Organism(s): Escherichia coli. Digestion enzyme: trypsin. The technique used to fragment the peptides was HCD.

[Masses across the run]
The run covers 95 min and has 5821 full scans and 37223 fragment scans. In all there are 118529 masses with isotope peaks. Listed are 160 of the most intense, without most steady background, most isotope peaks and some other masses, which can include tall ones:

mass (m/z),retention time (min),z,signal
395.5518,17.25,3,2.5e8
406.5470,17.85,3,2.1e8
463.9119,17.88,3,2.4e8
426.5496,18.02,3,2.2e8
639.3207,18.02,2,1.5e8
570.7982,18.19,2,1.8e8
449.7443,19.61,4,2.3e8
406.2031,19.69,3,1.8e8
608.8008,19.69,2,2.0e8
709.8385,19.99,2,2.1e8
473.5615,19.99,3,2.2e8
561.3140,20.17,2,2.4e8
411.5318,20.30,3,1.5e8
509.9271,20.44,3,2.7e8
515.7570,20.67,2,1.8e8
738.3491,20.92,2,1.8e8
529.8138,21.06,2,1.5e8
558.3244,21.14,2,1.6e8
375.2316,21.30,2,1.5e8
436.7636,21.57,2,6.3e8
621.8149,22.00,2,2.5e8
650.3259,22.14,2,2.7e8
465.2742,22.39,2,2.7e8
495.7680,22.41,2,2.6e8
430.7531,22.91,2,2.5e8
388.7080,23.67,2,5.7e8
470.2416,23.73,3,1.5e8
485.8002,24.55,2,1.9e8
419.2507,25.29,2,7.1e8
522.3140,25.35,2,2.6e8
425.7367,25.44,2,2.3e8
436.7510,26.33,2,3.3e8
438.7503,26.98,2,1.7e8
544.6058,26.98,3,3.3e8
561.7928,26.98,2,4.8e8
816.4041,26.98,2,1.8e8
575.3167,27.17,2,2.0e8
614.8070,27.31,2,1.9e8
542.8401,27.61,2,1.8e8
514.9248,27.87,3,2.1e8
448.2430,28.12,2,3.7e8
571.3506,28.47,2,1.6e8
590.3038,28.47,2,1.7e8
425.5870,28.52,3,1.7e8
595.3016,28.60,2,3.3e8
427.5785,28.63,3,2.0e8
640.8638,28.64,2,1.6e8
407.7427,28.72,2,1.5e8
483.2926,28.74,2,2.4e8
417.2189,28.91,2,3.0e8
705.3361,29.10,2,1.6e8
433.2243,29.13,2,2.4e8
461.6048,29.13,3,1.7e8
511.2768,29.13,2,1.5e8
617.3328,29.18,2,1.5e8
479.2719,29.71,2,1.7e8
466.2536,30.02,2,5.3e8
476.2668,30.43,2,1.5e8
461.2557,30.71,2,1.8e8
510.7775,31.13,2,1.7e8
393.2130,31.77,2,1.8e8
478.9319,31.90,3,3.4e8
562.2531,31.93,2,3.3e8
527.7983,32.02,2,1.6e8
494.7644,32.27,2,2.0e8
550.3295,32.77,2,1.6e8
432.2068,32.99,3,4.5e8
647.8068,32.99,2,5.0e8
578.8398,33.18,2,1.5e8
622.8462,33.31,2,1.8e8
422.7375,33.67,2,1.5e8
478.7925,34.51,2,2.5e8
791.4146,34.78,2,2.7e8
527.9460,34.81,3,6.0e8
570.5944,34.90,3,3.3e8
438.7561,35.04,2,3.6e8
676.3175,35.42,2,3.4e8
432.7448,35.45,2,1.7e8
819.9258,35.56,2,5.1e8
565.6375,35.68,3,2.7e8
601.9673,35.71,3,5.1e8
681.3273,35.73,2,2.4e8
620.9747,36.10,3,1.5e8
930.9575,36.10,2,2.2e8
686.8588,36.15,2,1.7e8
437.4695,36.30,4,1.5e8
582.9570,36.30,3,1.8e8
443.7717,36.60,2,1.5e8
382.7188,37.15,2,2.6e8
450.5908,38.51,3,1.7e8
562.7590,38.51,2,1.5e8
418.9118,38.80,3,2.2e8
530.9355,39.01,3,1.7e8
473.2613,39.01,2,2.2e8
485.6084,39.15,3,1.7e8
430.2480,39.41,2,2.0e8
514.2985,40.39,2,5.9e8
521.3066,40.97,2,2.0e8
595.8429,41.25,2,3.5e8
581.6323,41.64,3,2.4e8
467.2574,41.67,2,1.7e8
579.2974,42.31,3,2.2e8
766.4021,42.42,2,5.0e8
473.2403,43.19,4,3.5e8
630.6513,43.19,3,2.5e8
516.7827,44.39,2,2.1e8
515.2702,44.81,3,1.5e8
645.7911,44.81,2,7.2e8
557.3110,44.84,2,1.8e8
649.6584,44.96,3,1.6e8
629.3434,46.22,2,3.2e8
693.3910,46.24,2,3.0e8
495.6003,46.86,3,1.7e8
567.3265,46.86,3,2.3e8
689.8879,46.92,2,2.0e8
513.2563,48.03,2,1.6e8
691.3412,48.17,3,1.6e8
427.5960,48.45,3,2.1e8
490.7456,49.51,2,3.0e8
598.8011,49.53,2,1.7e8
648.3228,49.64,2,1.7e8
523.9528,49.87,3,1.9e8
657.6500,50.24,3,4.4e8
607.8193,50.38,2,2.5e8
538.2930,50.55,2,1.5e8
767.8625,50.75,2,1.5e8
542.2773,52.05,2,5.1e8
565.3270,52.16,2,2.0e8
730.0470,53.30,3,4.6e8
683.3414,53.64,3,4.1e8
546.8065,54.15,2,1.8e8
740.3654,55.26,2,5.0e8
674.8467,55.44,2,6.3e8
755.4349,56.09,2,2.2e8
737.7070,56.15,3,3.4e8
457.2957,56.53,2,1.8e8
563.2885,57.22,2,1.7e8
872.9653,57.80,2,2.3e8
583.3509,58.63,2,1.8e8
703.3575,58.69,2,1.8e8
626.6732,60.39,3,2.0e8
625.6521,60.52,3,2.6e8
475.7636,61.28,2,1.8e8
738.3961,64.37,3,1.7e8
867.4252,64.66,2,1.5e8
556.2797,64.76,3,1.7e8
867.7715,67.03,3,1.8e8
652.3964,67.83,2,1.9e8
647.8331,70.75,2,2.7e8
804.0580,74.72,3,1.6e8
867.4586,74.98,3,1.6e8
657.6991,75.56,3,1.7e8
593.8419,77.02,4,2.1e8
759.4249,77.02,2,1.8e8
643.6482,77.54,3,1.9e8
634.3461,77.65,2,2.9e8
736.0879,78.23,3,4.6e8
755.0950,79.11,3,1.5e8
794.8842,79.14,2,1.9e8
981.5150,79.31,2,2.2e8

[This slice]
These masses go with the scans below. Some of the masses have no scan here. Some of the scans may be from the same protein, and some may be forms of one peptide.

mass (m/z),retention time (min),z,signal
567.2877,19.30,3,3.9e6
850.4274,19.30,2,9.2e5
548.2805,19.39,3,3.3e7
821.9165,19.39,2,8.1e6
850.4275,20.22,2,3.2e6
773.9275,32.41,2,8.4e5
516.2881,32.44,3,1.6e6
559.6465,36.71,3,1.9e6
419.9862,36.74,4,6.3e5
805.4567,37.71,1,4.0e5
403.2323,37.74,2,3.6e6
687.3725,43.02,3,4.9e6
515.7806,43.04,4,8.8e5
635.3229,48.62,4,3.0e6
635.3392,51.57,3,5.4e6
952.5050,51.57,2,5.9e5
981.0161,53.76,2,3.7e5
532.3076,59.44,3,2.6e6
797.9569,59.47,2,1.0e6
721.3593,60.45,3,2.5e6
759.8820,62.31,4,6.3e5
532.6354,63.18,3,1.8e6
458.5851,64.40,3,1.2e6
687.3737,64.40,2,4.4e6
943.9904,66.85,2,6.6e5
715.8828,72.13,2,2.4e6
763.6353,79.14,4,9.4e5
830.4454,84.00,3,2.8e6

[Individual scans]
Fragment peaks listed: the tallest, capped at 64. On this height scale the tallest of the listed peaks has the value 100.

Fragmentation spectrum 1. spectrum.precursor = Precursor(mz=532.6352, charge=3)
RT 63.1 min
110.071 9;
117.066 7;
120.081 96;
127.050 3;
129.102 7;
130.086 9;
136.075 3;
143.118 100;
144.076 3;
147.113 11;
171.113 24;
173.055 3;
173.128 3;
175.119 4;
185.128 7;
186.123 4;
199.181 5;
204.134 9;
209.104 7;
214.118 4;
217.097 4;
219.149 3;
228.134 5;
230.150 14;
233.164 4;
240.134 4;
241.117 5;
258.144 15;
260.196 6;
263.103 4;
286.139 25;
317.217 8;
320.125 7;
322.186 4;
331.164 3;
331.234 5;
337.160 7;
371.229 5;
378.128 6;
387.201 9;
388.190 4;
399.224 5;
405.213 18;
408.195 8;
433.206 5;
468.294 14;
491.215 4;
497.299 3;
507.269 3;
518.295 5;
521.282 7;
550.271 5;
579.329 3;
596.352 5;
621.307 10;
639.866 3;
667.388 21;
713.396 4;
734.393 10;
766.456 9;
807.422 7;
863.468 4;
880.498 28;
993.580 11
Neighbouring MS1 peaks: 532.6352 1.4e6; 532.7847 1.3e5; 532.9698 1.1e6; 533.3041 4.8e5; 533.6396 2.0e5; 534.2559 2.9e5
Peaks accounted for: 143.118: a2, 120.081: imm(F), 880.498: y8, 286.139: int(N(deam)GL), 171.113: b2, 667.388: y6, 405.213: a4, 468.294: y4, 147.113: y1, 993.580: y9, 130.086: y1-NH3, 766.456: y7, 110.071: imm(H), 408.195: int(AQHA), 209.104: int(HA), 185.128: int(AI), 320.125: int(FN(deam)G), 129.102: y1-H2O, 337.160: int(AQH), 260.196: y2, 228.134: int(IN), 399.224: int(N(deam)GLI), 331.234: y3, 596.352: y5, 433.206: b4, 263.103: int(FN(deam)), 322.186: int(HAI), 713.396: y13(2+), 863.468: y8-NH3, 186.123: int(NV-CO), 214.118: int(NV), 579.329: y5-NH3, 497.299: y9(2+), 173.055: int(N(deam)G), 639.866: y12(2+)
Hits:
1. AVFN(deam)GLINVAQHAIK: 98%
Source protein: Iron-sulfur cluster assembly protein SufD (sufD, P77689)

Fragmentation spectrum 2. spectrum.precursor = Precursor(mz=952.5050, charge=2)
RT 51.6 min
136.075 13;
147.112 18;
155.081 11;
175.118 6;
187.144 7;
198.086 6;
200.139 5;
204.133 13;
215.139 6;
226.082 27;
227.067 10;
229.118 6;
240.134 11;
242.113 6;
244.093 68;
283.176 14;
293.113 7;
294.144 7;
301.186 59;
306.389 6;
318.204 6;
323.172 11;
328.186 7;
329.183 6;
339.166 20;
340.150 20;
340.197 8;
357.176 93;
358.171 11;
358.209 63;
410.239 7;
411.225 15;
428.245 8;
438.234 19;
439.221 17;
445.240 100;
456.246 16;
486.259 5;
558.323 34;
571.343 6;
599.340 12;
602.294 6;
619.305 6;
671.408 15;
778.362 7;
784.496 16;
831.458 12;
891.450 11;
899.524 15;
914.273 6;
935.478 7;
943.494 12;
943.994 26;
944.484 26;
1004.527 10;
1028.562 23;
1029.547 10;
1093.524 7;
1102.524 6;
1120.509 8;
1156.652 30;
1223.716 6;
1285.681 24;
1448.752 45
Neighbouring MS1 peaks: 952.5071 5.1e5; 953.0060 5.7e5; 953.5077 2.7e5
Peaks accounted for: 445.240: y5, 357.176: b3, 244.093: b2, 358.209: y4, 301.186: y3, 1448.752: y13, 558.323: y6, 1156.652: y11, 226.082: b2-H2O, 943.994: p-NH3(2+), 1285.681: y12, 1028.562: y10, 339.166: b3-H2O, 340.150: b3-NH3, 438.234: b4-H2O, 147.112: y1, 439.221: b4-NH3, 456.246: b4, 784.496: y8, 899.524: y9, 671.408: y7, 283.176: y3-H2O, 204.133: y2, 136.075: imm(Y), 943.494: p-H2O(2+), 155.081: int(GP), 227.067: b2-NH3, 340.197: y4-H2O, 1120.509: b9, 328.186: int(DLV), 293.113: int(YE), 1102.524: b9-H2O, 229.118: int(DL), 242.113: int(SGP), 602.294: b5-NH3, 619.305: b5, 329.183: a3, 486.259: int(KEDL)
Hits:
1. QDLVYEKEDLLISGPGK: 99%
Source protein: NADH-quinone oxidoreductase subunit I (nuoI, P0AFD8)

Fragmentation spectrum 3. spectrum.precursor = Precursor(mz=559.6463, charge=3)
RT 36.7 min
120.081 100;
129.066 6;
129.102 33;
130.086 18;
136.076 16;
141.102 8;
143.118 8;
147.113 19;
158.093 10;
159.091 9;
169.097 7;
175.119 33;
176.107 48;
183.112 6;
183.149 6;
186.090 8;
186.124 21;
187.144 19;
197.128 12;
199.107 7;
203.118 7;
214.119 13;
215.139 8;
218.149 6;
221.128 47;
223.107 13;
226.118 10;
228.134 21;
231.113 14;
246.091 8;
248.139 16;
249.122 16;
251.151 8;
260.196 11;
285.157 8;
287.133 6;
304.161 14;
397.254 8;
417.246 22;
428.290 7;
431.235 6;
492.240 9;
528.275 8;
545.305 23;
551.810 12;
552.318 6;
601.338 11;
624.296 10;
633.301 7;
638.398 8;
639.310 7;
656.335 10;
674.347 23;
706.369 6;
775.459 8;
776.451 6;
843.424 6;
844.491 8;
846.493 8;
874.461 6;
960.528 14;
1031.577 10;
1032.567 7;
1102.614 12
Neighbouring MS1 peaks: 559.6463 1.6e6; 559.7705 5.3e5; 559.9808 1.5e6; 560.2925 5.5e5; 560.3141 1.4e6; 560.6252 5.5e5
Peaks accounted for: 120.081: imm(F), 221.128: a2, 129.102: y1-H2O, 147.113: y1, 130.086: y1-NH3, 249.122: b2, 231.113: b2-H2O, 960.528: y8, 1102.614: y10, 551.810: y10(2+), 601.338: y11(2+), 260.196: y2, 1031.577: y9, 775.459: y6, 397.254: y3, 285.157: int(NVA), 638.398: y5, 846.493: y7
Hits:
1. FTINVAANAHLQHIK: 99%
Source protein: Iron-sulfur cluster assembly protein SufD (sufD, P77689)

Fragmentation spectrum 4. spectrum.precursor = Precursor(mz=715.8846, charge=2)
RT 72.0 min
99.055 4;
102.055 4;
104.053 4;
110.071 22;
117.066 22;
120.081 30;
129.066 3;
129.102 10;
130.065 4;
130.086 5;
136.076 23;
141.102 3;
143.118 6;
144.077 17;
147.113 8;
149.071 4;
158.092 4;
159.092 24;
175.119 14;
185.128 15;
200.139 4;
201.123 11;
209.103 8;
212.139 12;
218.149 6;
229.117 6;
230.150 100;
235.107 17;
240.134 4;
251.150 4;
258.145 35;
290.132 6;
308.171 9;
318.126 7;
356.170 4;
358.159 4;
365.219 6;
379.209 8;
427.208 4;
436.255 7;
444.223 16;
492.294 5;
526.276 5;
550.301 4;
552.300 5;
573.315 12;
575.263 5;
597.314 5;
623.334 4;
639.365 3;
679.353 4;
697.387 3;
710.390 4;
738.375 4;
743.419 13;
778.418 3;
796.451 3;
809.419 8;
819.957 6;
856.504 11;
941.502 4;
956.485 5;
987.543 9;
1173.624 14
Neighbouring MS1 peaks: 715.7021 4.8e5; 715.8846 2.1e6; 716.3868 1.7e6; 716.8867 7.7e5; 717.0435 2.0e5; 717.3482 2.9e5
Peaks accounted for: 230.150: a2, 258.145: b2, 120.081: imm(F), 159.092: imm(W), 110.071: imm(H), 117.066: a1, 444.223: b3, 1173.624: y10, 743.419: y7, 573.315: y5, 856.504: y8, 201.123: y2-NH3, 129.102: y1-H2O, 308.171: int(GLH), 987.543: y9, 379.209: int(GLHA), 209.103: int(HA), 147.113: y1, 436.255: y4, 318.126: int(WM), 365.219: y3, 290.132: int(WM-CO), 218.149: y2, 130.086: y1-NH3, 575.263: b4, 251.150: int(LH), 104.053: imm(M), 240.134: b2-H2O, 200.139: y2-H2O, 427.208: int(HAFA), 356.170: int(HAF)
Hits:
1. (cam)-SIWMIGLHAFAK: 70%
Source protein: NADH-quinone oxidoreductase subunit I (nuoI, P0AFD8), if the peptide is right

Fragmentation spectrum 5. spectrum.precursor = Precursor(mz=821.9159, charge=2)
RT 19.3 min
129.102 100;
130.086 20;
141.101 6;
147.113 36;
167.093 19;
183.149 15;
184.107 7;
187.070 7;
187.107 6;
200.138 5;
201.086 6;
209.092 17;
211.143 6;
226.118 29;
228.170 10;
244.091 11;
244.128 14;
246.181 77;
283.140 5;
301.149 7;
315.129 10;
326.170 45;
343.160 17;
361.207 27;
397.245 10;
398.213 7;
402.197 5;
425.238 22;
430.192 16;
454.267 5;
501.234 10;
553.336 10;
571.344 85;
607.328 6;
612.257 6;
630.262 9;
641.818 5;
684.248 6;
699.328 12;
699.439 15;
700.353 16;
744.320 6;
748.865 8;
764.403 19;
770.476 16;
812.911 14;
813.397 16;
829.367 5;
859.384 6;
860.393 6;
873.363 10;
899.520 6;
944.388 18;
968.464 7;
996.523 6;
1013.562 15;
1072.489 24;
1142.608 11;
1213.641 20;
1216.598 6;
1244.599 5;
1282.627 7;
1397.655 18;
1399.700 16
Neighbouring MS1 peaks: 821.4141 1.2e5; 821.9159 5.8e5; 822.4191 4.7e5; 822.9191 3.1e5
Peaks accounted for: 129.102: y1-H2O, 571.344: y5, 246.181: y2, 326.170: int(PID), 147.113: y1, 226.118: b2-H2O, 361.207: y3, 1072.489: b10, 425.238: int(PIDV), 130.086: y1-NH3, 1213.641: y11, 764.403: y14(2+), 1397.655: b13, 944.388: b9, 430.192: b4, 770.476: y7, 700.353: y13(2+), 1399.700: y13, 813.397: p-NH3(2+), 1013.562: y9, 699.439: y6, 183.149: int(PI-CO), 812.911: p-H2O(2+), 244.128: b2, 699.328: b13(2+), 244.091: int(EN), 1142.608: y10, 315.129: int(AEN), 228.170: y2-H2O, 873.363: b8, 553.336: y5-H2O, 501.234: b5, 748.865: b14(2+), 301.149: b3, 187.070: int(GE), 1282.627: b12, 612.257: b6-H2O, 201.086: int(EA), 996.523: y9-NH3, 744.320: b7, 899.520: y8, 607.328: y11(2+), 211.143: int(PI), 283.140: b3-H2O, 200.138: int(AK), 402.197: a4, 641.818: b12(2+), 454.267: int(KPID)
Hits:
1. DKGEAENEAKPIDVK: 99%
Source protein: NADH-quinone oxidoreductase subunit I (nuoI, P0AFD8)

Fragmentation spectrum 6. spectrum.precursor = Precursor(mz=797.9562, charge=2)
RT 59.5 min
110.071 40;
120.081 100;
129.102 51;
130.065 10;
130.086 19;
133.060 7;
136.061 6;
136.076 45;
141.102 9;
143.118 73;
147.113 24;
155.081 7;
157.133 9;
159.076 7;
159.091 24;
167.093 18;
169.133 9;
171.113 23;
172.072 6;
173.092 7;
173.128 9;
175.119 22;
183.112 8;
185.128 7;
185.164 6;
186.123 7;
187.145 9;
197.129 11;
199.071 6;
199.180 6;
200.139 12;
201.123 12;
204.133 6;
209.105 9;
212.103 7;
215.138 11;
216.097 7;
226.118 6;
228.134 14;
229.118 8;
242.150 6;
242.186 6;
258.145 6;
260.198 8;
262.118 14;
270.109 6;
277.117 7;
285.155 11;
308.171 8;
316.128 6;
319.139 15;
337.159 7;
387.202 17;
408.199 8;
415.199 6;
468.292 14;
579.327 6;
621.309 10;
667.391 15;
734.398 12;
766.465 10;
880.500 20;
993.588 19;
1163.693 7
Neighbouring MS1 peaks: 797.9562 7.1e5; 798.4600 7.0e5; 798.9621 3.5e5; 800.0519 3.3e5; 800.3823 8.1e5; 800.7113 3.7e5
Relative to scan 1, the neutral mass is about 0.99 Da lighter. Recurring here: scan 1's b2, y1, y2, y4, y6, y7, y8 and y9.
Peaks accounted for: 120.081: imm(F), 143.118: a2, 129.102: y1-H2O, 110.071: imm(H), 147.113: y1, 171.113: b2, 880.500: y8, 993.588: y9, 130.086: y1-NH3, 319.139: int(FNG), 667.391: y6, 262.118: int(FN), 228.134: int(IN), 468.292: y4, 200.139: int(IN-CO), 285.155: int(NGL), 766.465: y7, 209.105: int(HA), 157.133: int(AI-CO), 408.199: int(AQHA), 260.198: y2, 1163.693: y11, 185.128: int(AI), 415.199: b4-NH3, 242.186: y2-H2O, 172.072: int(NG), 579.327: y5-NH3
Hits:
1. AVFNGLINVAQHAIK: 99%
Source protein: Iron-sulfur cluster assembly protein SufD (sufD, P77689)

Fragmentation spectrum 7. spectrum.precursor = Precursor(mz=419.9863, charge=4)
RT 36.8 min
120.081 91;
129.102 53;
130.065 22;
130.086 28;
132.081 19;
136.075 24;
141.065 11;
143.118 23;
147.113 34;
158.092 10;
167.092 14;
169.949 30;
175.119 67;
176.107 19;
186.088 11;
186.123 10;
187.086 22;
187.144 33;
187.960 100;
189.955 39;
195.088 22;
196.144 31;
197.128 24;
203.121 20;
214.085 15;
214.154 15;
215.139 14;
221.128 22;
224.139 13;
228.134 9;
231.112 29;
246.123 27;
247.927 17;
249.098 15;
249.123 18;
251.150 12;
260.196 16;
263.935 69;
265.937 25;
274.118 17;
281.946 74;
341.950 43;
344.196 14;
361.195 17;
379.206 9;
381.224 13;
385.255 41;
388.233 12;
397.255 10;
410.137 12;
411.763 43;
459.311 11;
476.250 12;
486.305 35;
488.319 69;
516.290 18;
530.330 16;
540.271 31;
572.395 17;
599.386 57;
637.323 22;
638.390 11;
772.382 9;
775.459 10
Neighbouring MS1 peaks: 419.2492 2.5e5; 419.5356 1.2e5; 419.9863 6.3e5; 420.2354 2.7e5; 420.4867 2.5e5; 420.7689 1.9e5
The same neutral mass as scan 3, in a different charge state and at about the same time. Recurring here: scan 3's b2, y1, y2, y3 and y6.
Peaks accounted for: 120.081: imm(F), 129.102: y1-H2O, 147.113: y1, 231.112: b2-H2O, 130.086: y1-NH3, 221.128: a2, 249.123: b2, 516.290: y9(2+), 260.196: y2, 344.196: b3-H2O, 388.233: y6(2+), 476.250: b4, 397.255: y3, 775.459: y6
Hits:
1. FTINVAANAHLQHIK: 99%
Source protein: Iron-sulfur cluster assembly protein SufD (sufD, P77689)

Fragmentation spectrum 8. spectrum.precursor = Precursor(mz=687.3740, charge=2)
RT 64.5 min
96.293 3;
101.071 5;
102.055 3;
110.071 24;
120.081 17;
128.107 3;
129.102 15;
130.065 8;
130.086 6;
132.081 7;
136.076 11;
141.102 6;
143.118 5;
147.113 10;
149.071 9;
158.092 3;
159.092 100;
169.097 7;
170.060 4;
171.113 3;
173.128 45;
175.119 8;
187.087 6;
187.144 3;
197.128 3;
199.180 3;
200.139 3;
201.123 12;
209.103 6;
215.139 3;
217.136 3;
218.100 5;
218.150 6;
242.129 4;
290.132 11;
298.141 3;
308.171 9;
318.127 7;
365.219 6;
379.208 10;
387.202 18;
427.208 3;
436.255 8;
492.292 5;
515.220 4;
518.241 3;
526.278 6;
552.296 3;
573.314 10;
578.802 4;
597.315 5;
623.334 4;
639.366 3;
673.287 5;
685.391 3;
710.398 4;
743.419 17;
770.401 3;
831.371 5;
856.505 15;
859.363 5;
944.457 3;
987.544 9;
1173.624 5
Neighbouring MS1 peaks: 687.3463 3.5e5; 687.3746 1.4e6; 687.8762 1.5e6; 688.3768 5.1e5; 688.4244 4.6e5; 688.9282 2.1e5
Peaks accounted for: 159.092: imm(W), 173.128: a2, 110.071: imm(H), 387.202: b3, 120.081: imm(F), 743.419: y7, 129.102: y1-H2O, 856.505: y8, 201.123: b2, 290.132: int(WM-CO), 147.113: y1, 573.314: y5, 379.208: int(GLHA), 987.544: y9, 308.171: int(GLH), 436.255: y4, 318.127: int(WM), 130.086: y1-NH3, 209.103: int(HA), 218.150: y2, 365.219: y3, 143.118: int(IG-CO), 1173.624: y10, 578.802: b10(2+), 427.208: int(HAFA), 518.241: b4, 171.113: int(IG), 200.139: y2-H2O
Hits:
1. SIWMIGLHAFAK: 99%
Source protein: NADH-quinone oxidoreductase subunit I (nuoI, P0AFD8)

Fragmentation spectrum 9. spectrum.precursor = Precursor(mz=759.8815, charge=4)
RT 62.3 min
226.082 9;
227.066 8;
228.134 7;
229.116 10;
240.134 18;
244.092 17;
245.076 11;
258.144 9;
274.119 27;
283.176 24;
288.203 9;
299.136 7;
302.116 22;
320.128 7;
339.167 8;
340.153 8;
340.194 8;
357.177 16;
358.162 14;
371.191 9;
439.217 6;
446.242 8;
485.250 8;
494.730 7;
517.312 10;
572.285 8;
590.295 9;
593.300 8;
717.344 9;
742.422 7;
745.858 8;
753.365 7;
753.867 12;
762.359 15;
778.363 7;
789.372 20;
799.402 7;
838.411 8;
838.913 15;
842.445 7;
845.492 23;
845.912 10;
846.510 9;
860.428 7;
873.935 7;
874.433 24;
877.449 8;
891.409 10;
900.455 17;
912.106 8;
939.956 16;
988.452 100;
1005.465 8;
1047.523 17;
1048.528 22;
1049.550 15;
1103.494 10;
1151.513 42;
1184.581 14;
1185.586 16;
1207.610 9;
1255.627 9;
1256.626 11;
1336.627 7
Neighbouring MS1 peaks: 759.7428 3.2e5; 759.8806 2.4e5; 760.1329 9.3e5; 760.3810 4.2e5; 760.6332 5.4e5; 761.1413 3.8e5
Against scan 2, the neutral mass is about 1132.50 Da heavier. Shared peaks include scan 2's b2 and b3. Shifted by that mass: scan 2's y2 to 1336.627 (y10 here).
Peaks accounted for: 988.452: y7, 1151.513: y8, 283.176: int(PGK), 789.372: y13(2+), 240.134: int(ISG-H2O), 244.092: b2, 900.455: b23(3+), 357.177: b3, 762.359: y5, 358.162: int(EDL), 891.409: y6, 845.912: y14(2+), 1103.494: b9-NH3, 258.144: int(ISG), 717.344: y11(2+), 226.082: b2-H2O, 339.167: b3-H2O, 227.066: b2-NH3, 340.153: b3-NH3, 745.858: y12(2+), 446.242: int(PGKY), 485.250: y3, 1336.627: y10, 494.730: y7(2+), 299.136: int(SGPG), 439.217: b4-NH3
Hits:
1. QDLVYEKEDLLISGPGKYPEYNFYR: 99%
Source protein: NADH-quinone oxidoreductase subunit I (nuoI, P0AFD8)

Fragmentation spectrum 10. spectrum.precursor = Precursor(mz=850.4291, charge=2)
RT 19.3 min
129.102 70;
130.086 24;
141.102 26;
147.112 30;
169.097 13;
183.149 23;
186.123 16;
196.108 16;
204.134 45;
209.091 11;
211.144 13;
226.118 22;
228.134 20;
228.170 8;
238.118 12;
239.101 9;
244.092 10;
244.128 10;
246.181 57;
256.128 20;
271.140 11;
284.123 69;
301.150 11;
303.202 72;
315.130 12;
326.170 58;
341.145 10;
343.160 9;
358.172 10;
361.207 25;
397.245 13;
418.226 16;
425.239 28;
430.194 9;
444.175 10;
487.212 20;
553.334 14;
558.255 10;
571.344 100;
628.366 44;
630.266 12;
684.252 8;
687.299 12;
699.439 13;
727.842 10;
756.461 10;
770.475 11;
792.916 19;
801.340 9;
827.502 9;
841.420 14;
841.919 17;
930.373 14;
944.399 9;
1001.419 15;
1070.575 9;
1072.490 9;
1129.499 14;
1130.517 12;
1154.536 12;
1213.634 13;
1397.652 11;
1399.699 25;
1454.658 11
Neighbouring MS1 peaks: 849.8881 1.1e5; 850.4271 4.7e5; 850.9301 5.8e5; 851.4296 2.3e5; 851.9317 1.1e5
Peaks accounted for: none made
Hits: no reliable match

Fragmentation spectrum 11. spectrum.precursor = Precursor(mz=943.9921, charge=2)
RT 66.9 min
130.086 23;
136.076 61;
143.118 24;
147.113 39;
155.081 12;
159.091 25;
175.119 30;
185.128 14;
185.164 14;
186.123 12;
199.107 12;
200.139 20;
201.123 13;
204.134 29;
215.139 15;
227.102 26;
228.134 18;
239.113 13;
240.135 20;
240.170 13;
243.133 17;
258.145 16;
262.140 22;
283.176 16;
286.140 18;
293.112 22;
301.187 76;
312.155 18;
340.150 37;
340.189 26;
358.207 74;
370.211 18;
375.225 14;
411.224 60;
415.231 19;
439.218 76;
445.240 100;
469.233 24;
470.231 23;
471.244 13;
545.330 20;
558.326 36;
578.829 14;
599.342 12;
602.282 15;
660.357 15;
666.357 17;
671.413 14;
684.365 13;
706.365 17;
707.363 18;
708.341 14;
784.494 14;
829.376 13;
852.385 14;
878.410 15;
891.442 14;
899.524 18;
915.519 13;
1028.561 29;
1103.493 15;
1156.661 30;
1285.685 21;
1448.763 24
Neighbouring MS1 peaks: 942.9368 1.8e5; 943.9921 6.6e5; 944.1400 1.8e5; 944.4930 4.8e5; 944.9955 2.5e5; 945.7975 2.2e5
Relative to scan 2, this peptide measures about 17.03 Da lighter. The peaks in common include that scan's y5, y6, y7, y8, y9, y10, y11 and y13. Moved by the same mass: that scan's b3 to 340.150, b4 to 439.218, b5 to 602.282, b9 to 1103.493.
Peaks accounted for: 445.240: y5, 301.187: y3, 439.218: b4, 358.207: y4, 136.076: imm(Y), 411.224: a4, 147.113: y1, 340.150: b3, 558.326: y6, 1156.661: y11, 1028.561: y10, 204.134: y2, 1448.763: y13, 130.086: y1-NH3, 293.112: int(YE), 240.135: int(EK-H2O), 312.155: a3, 899.524: y9, 283.176: y3-H2O, 258.145: int(EK), 602.282: b5, 1103.493: b9, 671.413: y7, 784.494: y8, 578.829: y11(2+), 201.123: int(IS), 471.244: int(EDLL), 155.081: int(GP), 186.123: y2-H2O
Hits:
1. (pyro)-QDLVYEKEDLLISGPGK: 99%
Source protein: NADH-quinone oxidoreductase subunit I (nuoI, P0AFD8)

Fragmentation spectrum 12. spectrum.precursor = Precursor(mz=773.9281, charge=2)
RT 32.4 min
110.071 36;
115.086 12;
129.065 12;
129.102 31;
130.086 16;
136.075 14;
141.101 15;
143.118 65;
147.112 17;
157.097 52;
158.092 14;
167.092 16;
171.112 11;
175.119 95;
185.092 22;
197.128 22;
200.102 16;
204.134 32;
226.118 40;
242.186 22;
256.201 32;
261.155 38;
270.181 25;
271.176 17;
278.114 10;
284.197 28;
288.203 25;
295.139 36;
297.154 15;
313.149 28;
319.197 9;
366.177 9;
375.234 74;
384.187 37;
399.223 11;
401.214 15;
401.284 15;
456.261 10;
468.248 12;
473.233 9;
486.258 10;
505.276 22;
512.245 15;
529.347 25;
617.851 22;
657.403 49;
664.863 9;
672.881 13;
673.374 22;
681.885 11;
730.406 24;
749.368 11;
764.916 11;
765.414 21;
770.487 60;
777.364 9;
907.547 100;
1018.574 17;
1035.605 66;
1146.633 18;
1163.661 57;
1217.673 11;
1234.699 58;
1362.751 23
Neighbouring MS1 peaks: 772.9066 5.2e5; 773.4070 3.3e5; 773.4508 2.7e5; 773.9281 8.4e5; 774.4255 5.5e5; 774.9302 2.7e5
Peaks accounted for: 907.547: y7, 175.119: y1, 1035.605: y8, 770.487: y6, 1234.699: y10, 1163.661: y9, 157.097: a2, 657.403: y5, 226.118: int(PQ), 384.187: b4, 110.071: imm(H), 295.139: b3-H2O, 313.149: b3, 288.203: y2, 529.347: y4, 730.406: y12(2+), 1362.751: y11, 673.374: y11-NH3(2+), 617.851: y10(2+), 185.092: b2, 765.414: p-NH3(2+), 1146.633: y9-NH3, 271.176: y2-NH3, 1018.574: y8-NH3, 200.102: int(QA), 401.284: y3, 512.245: b5, 297.154: int(PQA), 158.092: y1-NH3, 1217.673: y10-NH3, 681.885: y11(2+), 749.368: a7, 764.916: p-H2O(2+), 366.177: b4-H2O, 777.364: b7
Hits:
1. SPQAQQHLQQLLR: 99%
Source protein: Iron-sulfur cluster assembly protein SufD (sufD, P77689)

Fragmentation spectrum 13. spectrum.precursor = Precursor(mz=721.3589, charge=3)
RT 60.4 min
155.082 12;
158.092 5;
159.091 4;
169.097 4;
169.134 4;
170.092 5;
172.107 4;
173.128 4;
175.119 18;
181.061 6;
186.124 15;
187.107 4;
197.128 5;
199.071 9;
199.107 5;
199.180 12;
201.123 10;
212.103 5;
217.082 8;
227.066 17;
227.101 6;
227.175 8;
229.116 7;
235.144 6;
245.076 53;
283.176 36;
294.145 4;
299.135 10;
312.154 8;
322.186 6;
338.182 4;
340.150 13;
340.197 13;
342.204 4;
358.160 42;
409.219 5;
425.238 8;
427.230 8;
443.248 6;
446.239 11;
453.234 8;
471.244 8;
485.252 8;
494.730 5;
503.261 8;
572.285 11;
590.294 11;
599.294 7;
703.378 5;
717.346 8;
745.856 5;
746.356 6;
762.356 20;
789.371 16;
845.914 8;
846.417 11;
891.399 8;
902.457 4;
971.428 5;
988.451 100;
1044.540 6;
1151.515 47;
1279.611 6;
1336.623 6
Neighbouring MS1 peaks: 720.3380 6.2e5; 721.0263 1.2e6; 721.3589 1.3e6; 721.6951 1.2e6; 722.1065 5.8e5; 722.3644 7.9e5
Peaks accounted for: 988.451: y7, 245.076: b2, 1151.515: y8, 358.160: b3, 283.176: int(PGK), 762.356: y5, 175.119: y1, 227.066: b2-H2O, 789.371: y13(2+), 186.124: int(GK), 340.150: b3-H2O, 340.197: int(GPGK), 155.082: int(GP), 199.180: int(LL-CO), 446.239: int(PGKY), 846.417: y14(2+) M+1, 201.123: int(IS), 299.135: int(SGPG), 891.399: y6, 717.346: y11(2+), 485.252: y3, 453.234: b4-H2O, 845.914: y14(2+), 217.082: a2, 227.175: int(LL), 471.244: b4, 229.116: int(DL), 599.294: y4, 1336.623: y10, 746.356: y12(2+) M+1, 443.248: a4, 227.101: int(PE), 1279.611: y9, 745.856: y12(2+), 494.730: y7(2+), 199.107: int(PE-CO), 158.092: y1-NH3, 212.103: int(GPG), 971.428: y7-NH3, 173.128: int(IS-CO), 902.457: y15(2+), 342.204: int(DLL), 338.182: y2
Hits:
1. EDLLISGPGKYPEYNFYR at M+1: 99%
Source protein: NADH-quinone oxidoreductase subunit I (nuoI, P0AFD8)

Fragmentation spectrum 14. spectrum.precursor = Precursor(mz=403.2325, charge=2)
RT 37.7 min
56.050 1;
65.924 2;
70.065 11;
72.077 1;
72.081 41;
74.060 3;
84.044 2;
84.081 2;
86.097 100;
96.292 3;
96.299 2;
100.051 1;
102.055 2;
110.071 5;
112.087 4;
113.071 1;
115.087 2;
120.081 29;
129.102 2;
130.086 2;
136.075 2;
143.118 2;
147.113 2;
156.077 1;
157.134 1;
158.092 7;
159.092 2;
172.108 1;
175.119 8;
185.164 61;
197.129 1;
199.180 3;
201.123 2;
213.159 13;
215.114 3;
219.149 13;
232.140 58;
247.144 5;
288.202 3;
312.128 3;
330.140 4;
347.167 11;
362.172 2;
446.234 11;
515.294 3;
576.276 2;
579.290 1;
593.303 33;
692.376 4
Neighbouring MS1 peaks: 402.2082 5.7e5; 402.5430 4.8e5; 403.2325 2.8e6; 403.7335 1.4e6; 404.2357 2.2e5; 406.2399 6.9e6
Peaks accounted for: 86.097: imm(L/I), 185.164: a2, 232.140: y2, 72.081: imm(V), 593.303: y5, 120.081: imm(F), 213.159: b2, 219.149: int(VF-CO), 347.167: y3, 446.234: y4, 175.119: y1, 158.092: y1-NH3, 247.144: int(VF), 330.140: y3-NH3, 112.087: imm(R-NH3), 692.376: y6, 215.114: y2-NH3, 362.172: int(FVD), 576.276: y5-NH3
Hits:
1. LVFVDGR: 99%
Source protein: Iron-sulfur cluster assembly protein SufD (sufD, P77689)

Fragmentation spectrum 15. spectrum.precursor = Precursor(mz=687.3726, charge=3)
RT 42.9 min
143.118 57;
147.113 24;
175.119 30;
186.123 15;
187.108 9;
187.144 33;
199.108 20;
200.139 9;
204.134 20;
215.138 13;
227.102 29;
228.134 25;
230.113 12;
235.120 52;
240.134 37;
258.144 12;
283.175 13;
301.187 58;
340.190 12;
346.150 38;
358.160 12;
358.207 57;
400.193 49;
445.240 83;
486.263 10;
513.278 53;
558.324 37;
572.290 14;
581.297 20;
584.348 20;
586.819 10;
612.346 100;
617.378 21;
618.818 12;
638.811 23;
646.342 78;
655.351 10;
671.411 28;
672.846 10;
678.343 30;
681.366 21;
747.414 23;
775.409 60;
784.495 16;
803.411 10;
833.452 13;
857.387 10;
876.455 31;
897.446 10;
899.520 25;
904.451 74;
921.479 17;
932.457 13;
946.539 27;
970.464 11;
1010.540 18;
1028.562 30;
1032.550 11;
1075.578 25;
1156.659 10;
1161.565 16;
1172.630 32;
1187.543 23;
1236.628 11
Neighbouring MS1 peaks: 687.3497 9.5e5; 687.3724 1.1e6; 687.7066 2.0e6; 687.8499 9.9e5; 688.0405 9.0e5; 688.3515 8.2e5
Relative to scan 2, this peptide measures about 156.10 Da heavier. Recurring here: that scan's y4, y5, y6, y7, y8, y9, y10 and y11. Shifted by that mass: scan 2's b2 to 400.193 (b3 here), b3 to 513.278 (b4 here), b4 to 612.346 (b5 here), b5 to 775.409 (b6 here).
Peaks accounted for: 612.346: b5, 445.240: y5, 904.451: b7, 775.409: b6, 301.187: y3, 358.207: y4, 513.278: b4, 400.193: b3, 558.324: y6, 240.134: int(EK-H2O), 876.455: a7, 1028.562: y10, 671.411: y7, 899.520: y9, 147.113: y1, 638.811: b10(2+), 747.414: a6, 681.366: p-H2O(3+), 204.134: y2, 581.297: b9(2+), 584.348: a5, 784.495: y8, 186.123: y2-H2O, 572.290: b9-H2O(2+), 283.175: y3-H2O, 258.144: int(EK), 358.160: int(EDL), 1032.550: b8, 1156.659: y11, 187.108: y2-NH3
Hits:
1. RQDLVYEKEDLLISGPGK: 99%
Source protein: NADH-quinone oxidoreductase subunit I (nuoI, P0AFD8)

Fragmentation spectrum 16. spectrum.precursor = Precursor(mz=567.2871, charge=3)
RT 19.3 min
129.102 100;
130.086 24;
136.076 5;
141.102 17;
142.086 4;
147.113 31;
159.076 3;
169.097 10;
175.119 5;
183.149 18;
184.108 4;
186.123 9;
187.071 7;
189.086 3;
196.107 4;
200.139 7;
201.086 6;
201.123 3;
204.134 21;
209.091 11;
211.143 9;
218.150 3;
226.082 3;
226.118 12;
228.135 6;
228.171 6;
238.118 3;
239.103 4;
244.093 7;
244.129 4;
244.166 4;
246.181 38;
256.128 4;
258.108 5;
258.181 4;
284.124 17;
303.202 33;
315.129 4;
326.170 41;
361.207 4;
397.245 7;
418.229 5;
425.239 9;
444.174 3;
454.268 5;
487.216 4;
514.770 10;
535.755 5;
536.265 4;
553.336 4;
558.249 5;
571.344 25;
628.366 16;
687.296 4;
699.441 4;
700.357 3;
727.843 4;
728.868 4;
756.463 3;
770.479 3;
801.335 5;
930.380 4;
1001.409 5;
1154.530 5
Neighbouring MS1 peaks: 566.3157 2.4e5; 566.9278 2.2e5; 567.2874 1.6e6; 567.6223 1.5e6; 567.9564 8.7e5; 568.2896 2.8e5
Relative to scan 5, the neutral mass is about 57.02 Da heavier. Recurring here: scan 5's b2, y1, y2, y3, y5, y6 and y7. Shifted by that mass: that scan's b4 to 487.216, b5 to 558.249, b7 to 801.335, b8 to 930.380, b9 to 1001.409.
Peaks accounted for: 129.102: y1-H2O, 326.170: int(PID), 246.181: y2, 147.113: y1, 571.344: y5, 130.086: y1-NH3, 284.124: b3-NH3, 226.118: b2-H2O, 425.239: int(PIDV), 228.171: y2-H2O, 558.249: b5, 454.268: int(KPID), 801.335: b7, 1001.409: b9, 687.296: b6, 361.207: y3, 487.216: b4, 930.380: b8, 315.129: int(GE(cam)A), 727.843: b13(2+), 699.441: y6, 553.336: y5-H2O, 244.129: b2, 728.868: y13(2+), 700.357: y12(2+), 444.174: int(GE(cam)AE), 770.479: y7
Hits:
1. DKGE(cam)AENEAKPIDVK: 60%
2. (cam)-DKGEAENEAKPIDVK: 10%
Source protein: NADH-quinone oxidoreductase subunit I (nuoI, P0AFD8), if the peptide is right

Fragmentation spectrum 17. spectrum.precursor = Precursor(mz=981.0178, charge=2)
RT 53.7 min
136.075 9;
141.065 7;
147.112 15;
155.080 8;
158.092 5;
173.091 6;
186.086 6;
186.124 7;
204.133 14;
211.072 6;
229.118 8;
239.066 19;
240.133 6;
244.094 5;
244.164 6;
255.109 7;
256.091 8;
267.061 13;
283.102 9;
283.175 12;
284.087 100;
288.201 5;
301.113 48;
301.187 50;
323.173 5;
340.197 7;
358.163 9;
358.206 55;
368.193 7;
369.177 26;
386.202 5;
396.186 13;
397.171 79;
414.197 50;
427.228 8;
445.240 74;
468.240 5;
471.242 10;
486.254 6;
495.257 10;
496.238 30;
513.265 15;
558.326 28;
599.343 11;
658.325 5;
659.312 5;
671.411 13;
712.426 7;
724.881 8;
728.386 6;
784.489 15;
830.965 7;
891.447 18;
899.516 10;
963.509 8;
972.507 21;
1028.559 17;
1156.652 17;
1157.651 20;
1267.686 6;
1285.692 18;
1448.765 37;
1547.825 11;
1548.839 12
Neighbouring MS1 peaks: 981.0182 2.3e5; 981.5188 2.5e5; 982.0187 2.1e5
Peaks accounted for: 284.087: b2-NH3, 397.171: b3-NH3, 445.240: y5, 358.206: y4, 301.187: y3, 414.197: b3, 301.113: b2, 1448.765: y13, 496.238: b4-NH3, 558.326: y6, 972.507: p-NH3(2+), 1157.651: y11 M+1, 1285.692: y12, 1028.559: y10, 1156.652: y11, 513.265: b4, 784.489: y8, 147.112: y1, 204.133: y2, 396.186: b3-H2O, 671.411: y7, 283.175: y3-H2O, 1548.839: y14 M+1, 1547.825: y14, 495.257: b4-H2O, 471.242: int(EDLL), 899.516: y9, 283.102: b2-H2O, 136.075: imm(Y), 155.080: int(GP), 229.118: int(DL), 724.881: y13(2+), 427.228: y5-H2O, 186.124: y2-H2O, 340.197: y4-H2O, 830.965: y15(2+), 1267.686: y12-H2O, 186.086: b1, 486.254: int(KEDL), 158.092: a1, 386.202: a3, 658.325: b5-H2O
Hits:
1. (cam)-QDLVYEKEDLLISGPGK: 30%
2. QD(cam)LVYEKEDLLISGPGK: 20%
Source protein: NADH-quinone oxidoreductase subunit I (nuoI, P0AFD8), if the peptide is right

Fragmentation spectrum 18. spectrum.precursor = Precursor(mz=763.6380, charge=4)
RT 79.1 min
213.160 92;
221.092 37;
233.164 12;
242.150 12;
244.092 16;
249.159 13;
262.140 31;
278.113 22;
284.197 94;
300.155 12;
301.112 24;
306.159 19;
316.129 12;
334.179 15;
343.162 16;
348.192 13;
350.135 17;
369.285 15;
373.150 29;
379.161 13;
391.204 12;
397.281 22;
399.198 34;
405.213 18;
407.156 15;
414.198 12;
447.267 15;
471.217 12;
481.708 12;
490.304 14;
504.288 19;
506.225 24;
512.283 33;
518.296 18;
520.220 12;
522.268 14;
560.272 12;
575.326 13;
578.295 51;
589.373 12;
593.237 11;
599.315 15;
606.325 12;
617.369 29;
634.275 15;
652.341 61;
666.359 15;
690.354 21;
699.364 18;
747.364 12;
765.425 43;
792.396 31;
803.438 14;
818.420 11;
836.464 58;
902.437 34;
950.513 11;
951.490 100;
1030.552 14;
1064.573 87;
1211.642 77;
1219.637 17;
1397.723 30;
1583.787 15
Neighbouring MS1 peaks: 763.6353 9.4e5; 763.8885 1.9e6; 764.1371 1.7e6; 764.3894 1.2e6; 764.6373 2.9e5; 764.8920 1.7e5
Peaks accounted for: none made
Hits: unidentified

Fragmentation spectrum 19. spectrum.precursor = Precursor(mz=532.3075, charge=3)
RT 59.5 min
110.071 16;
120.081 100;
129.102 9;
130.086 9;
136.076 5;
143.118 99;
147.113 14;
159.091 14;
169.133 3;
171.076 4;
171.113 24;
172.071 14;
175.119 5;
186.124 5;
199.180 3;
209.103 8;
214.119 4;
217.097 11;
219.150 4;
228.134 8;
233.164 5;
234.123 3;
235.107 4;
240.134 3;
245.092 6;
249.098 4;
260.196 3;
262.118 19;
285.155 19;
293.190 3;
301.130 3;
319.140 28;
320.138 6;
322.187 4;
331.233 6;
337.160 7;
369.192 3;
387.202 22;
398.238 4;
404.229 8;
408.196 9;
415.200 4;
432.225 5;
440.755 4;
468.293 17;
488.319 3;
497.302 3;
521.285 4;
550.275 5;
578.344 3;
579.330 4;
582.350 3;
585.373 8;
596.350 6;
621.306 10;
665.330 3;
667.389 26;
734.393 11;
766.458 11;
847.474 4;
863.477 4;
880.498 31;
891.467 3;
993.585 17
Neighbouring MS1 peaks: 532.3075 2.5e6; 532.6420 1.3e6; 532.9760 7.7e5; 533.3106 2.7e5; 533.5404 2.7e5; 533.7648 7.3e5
Same neutral mass as scan 6, in a different charge state and at about the same time. Shared peaks include scan 6's b2, y1, y2, y4, y6, y7, y8 and y9.
Peaks accounted for: 120.081: imm(F), 143.118: a2, 880.498: y8, 319.140: int(FNG), 667.389: y6, 171.113: b2, 285.155: int(NGL), 262.118: int(FN), 993.585: y9, 468.293: y4, 110.071: imm(H), 172.071: int(NG), 147.113: y1, 766.458: y7, 408.196: int(AQHA), 129.102: y1-H2O, 130.086: y1-NH3, 404.229: a4, 228.134: int(IN), 209.103: int(HA), 337.160: int(AQH), 596.350: y5, 331.233: y3, 186.124: int(NV-CO), 432.225: b4, 863.477: y8-NH3, 322.187: int(HAI), 415.200: b4-NH3, 579.330: y5-NH3, 398.238: int(NGLI), 440.755: y8(2+), 214.119: int(NV), 582.350: y11(2+), 234.123: int(FN-CO), 260.196: y2
Hits:
1. AVFNGLINVAQHAIK: 99%
Source protein: Iron-sulfur cluster assembly protein SufD (sufD, P77689)

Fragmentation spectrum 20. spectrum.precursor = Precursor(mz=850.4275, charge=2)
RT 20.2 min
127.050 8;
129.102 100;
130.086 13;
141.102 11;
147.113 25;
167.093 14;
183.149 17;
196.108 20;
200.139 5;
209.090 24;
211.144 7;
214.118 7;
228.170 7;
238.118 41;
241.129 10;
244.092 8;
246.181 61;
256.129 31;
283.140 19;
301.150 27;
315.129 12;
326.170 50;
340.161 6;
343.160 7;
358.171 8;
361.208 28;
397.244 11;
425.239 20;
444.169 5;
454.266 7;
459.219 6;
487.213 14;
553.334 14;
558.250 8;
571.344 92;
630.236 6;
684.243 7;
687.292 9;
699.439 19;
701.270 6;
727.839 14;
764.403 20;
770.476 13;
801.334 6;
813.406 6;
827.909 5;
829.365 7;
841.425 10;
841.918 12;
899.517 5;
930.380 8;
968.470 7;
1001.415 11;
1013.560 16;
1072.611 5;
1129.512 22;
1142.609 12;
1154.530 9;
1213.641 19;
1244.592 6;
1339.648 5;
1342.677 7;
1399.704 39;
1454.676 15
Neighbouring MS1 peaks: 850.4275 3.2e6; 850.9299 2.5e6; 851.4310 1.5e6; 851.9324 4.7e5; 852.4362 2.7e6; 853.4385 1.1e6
Compared with scan 5, the neutral mass is about 57.02 Da heavier. Shared peaks include scan 5's y6, y7, y8, y9, y10, y11, y13 and y14(2+). Shifted by that mass: scan 5's b2 to 301.150, b3 to 358.171, b4 to 487.213, b5 to 558.250, b7 to 801.334.
Peaks accounted for: 129.102: y1-H2O, 571.344: y5, 246.181: y2, 326.170: int(PID), 1399.704: y13, 361.208: y3, 301.150: b2, 147.113: y1, 1129.512: b10, 764.403: y14(2+), 425.239: int(PIDV), 1213.641: y11, 283.140: b2-H2O, 699.439: y6, 183.149: int(PI-CO), 1013.560: y9, 1454.676: b13, 553.334: y5-H2O, 487.213: b4, 727.839: b13(2+), 130.086: y1-NH3, 770.476: y7, 1142.609: y10, 841.918: p-NH3(2+), 315.129: int(AEN), 1001.415: b9, 841.425: p-H2O(2+), 687.292: b6, 930.380: b8, 558.250: b5, 244.092: int(EN), 358.171: b3, 228.170: y2-H2O, 454.266: int(KPID), 1342.677: y12, 211.144: int(PI), 459.219: a4, 801.334: b7, 340.161: b3-H2O, 444.169: int(EAEN), 200.139: int(AK), 1339.648: b12, 899.517: y8
Hits:
1. (cam)-DKGEAENEAKPIDVK: 85%
2. D(cam)KGEAENEAKPIDVK: 5%
Source protein: NADH-quinone oxidoreductase subunit I (nuoI, P0AFD8)

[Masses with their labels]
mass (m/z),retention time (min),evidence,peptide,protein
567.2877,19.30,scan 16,DKGE(cam)AENEAKPIDVK (uncertain),"nuoI, if the peptide is right"
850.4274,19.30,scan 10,unassigned,-
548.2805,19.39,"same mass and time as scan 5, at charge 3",DKGEAENEAKPIDVK,nuoI
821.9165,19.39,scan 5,DKGEAENEAKPIDVK,nuoI
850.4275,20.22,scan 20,(cam)-DKGEAENEAKPIDVK (site uncertain),nuoI
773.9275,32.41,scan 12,SPQAQQHLQQLLR,sufD
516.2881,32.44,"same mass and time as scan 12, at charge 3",SPQAQQHLQQLLR,sufD
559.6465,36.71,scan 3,FTINVAANAHLQHIK,sufD
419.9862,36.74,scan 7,FTINVAANAHLQHIK,sufD
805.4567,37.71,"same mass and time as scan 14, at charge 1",LVFVDGR,sufD
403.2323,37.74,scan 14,LVFVDGR,sufD
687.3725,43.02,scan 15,RQDLVYEKEDLLISGPGK,nuoI
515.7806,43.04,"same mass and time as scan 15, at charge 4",RQDLVYEKEDLLISGPGK,nuoI
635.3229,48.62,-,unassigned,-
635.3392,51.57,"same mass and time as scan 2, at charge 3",QDLVYEKEDLLISGPGK,nuoI
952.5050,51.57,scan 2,QDLVYEKEDLLISGPGK,nuoI
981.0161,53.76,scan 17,(cam)-QDLVYEKEDLLISGPGK (only a guess),"nuoI, if the peptide is right"
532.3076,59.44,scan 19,AVFNGLINVAQHAIK,sufD
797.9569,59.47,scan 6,AVFNGLINVAQHAIK,sufD
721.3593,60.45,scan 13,EDLLISGPGKYPEYNFYR at M+1,nuoI
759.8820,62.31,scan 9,QDLVYEKEDLLISGPGKYPEYNFYR,nuoI
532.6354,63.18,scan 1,AVFN(deam)GLINVAQHAIK,sufD
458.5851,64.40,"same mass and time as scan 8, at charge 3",SIWMIGLHAFAK,nuoI
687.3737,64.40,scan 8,SIWMIGLHAFAK,nuoI
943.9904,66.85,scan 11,(pyro)-QDLVYEKEDLLISGPGK,nuoI
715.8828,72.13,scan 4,(cam)-SIWMIGLHAFAK (uncertain),"nuoI, if the peptide is right"
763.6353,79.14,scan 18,unassigned,-
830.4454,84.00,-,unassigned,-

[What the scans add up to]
- Scans 1, 3, 6, 7, 12, 14 and 19: 4 peptides of Iron-sulfur cluster assembly protein SufD (sufD, P77689). These scans cover residues 26-38, 86-92, 203-217 and 311-325 of its 423 residues.
- Scans 2, 5, 8, 9, 11, 13, 15 and 20: 6 peptides of NADH-quinone oxidoreductase subunit I (nuoI, P0AFD8). These scans cover residues 16-27, 127-152 and 162-176 of its 180 residues. Scans 4, 16 and 17 may belong here too.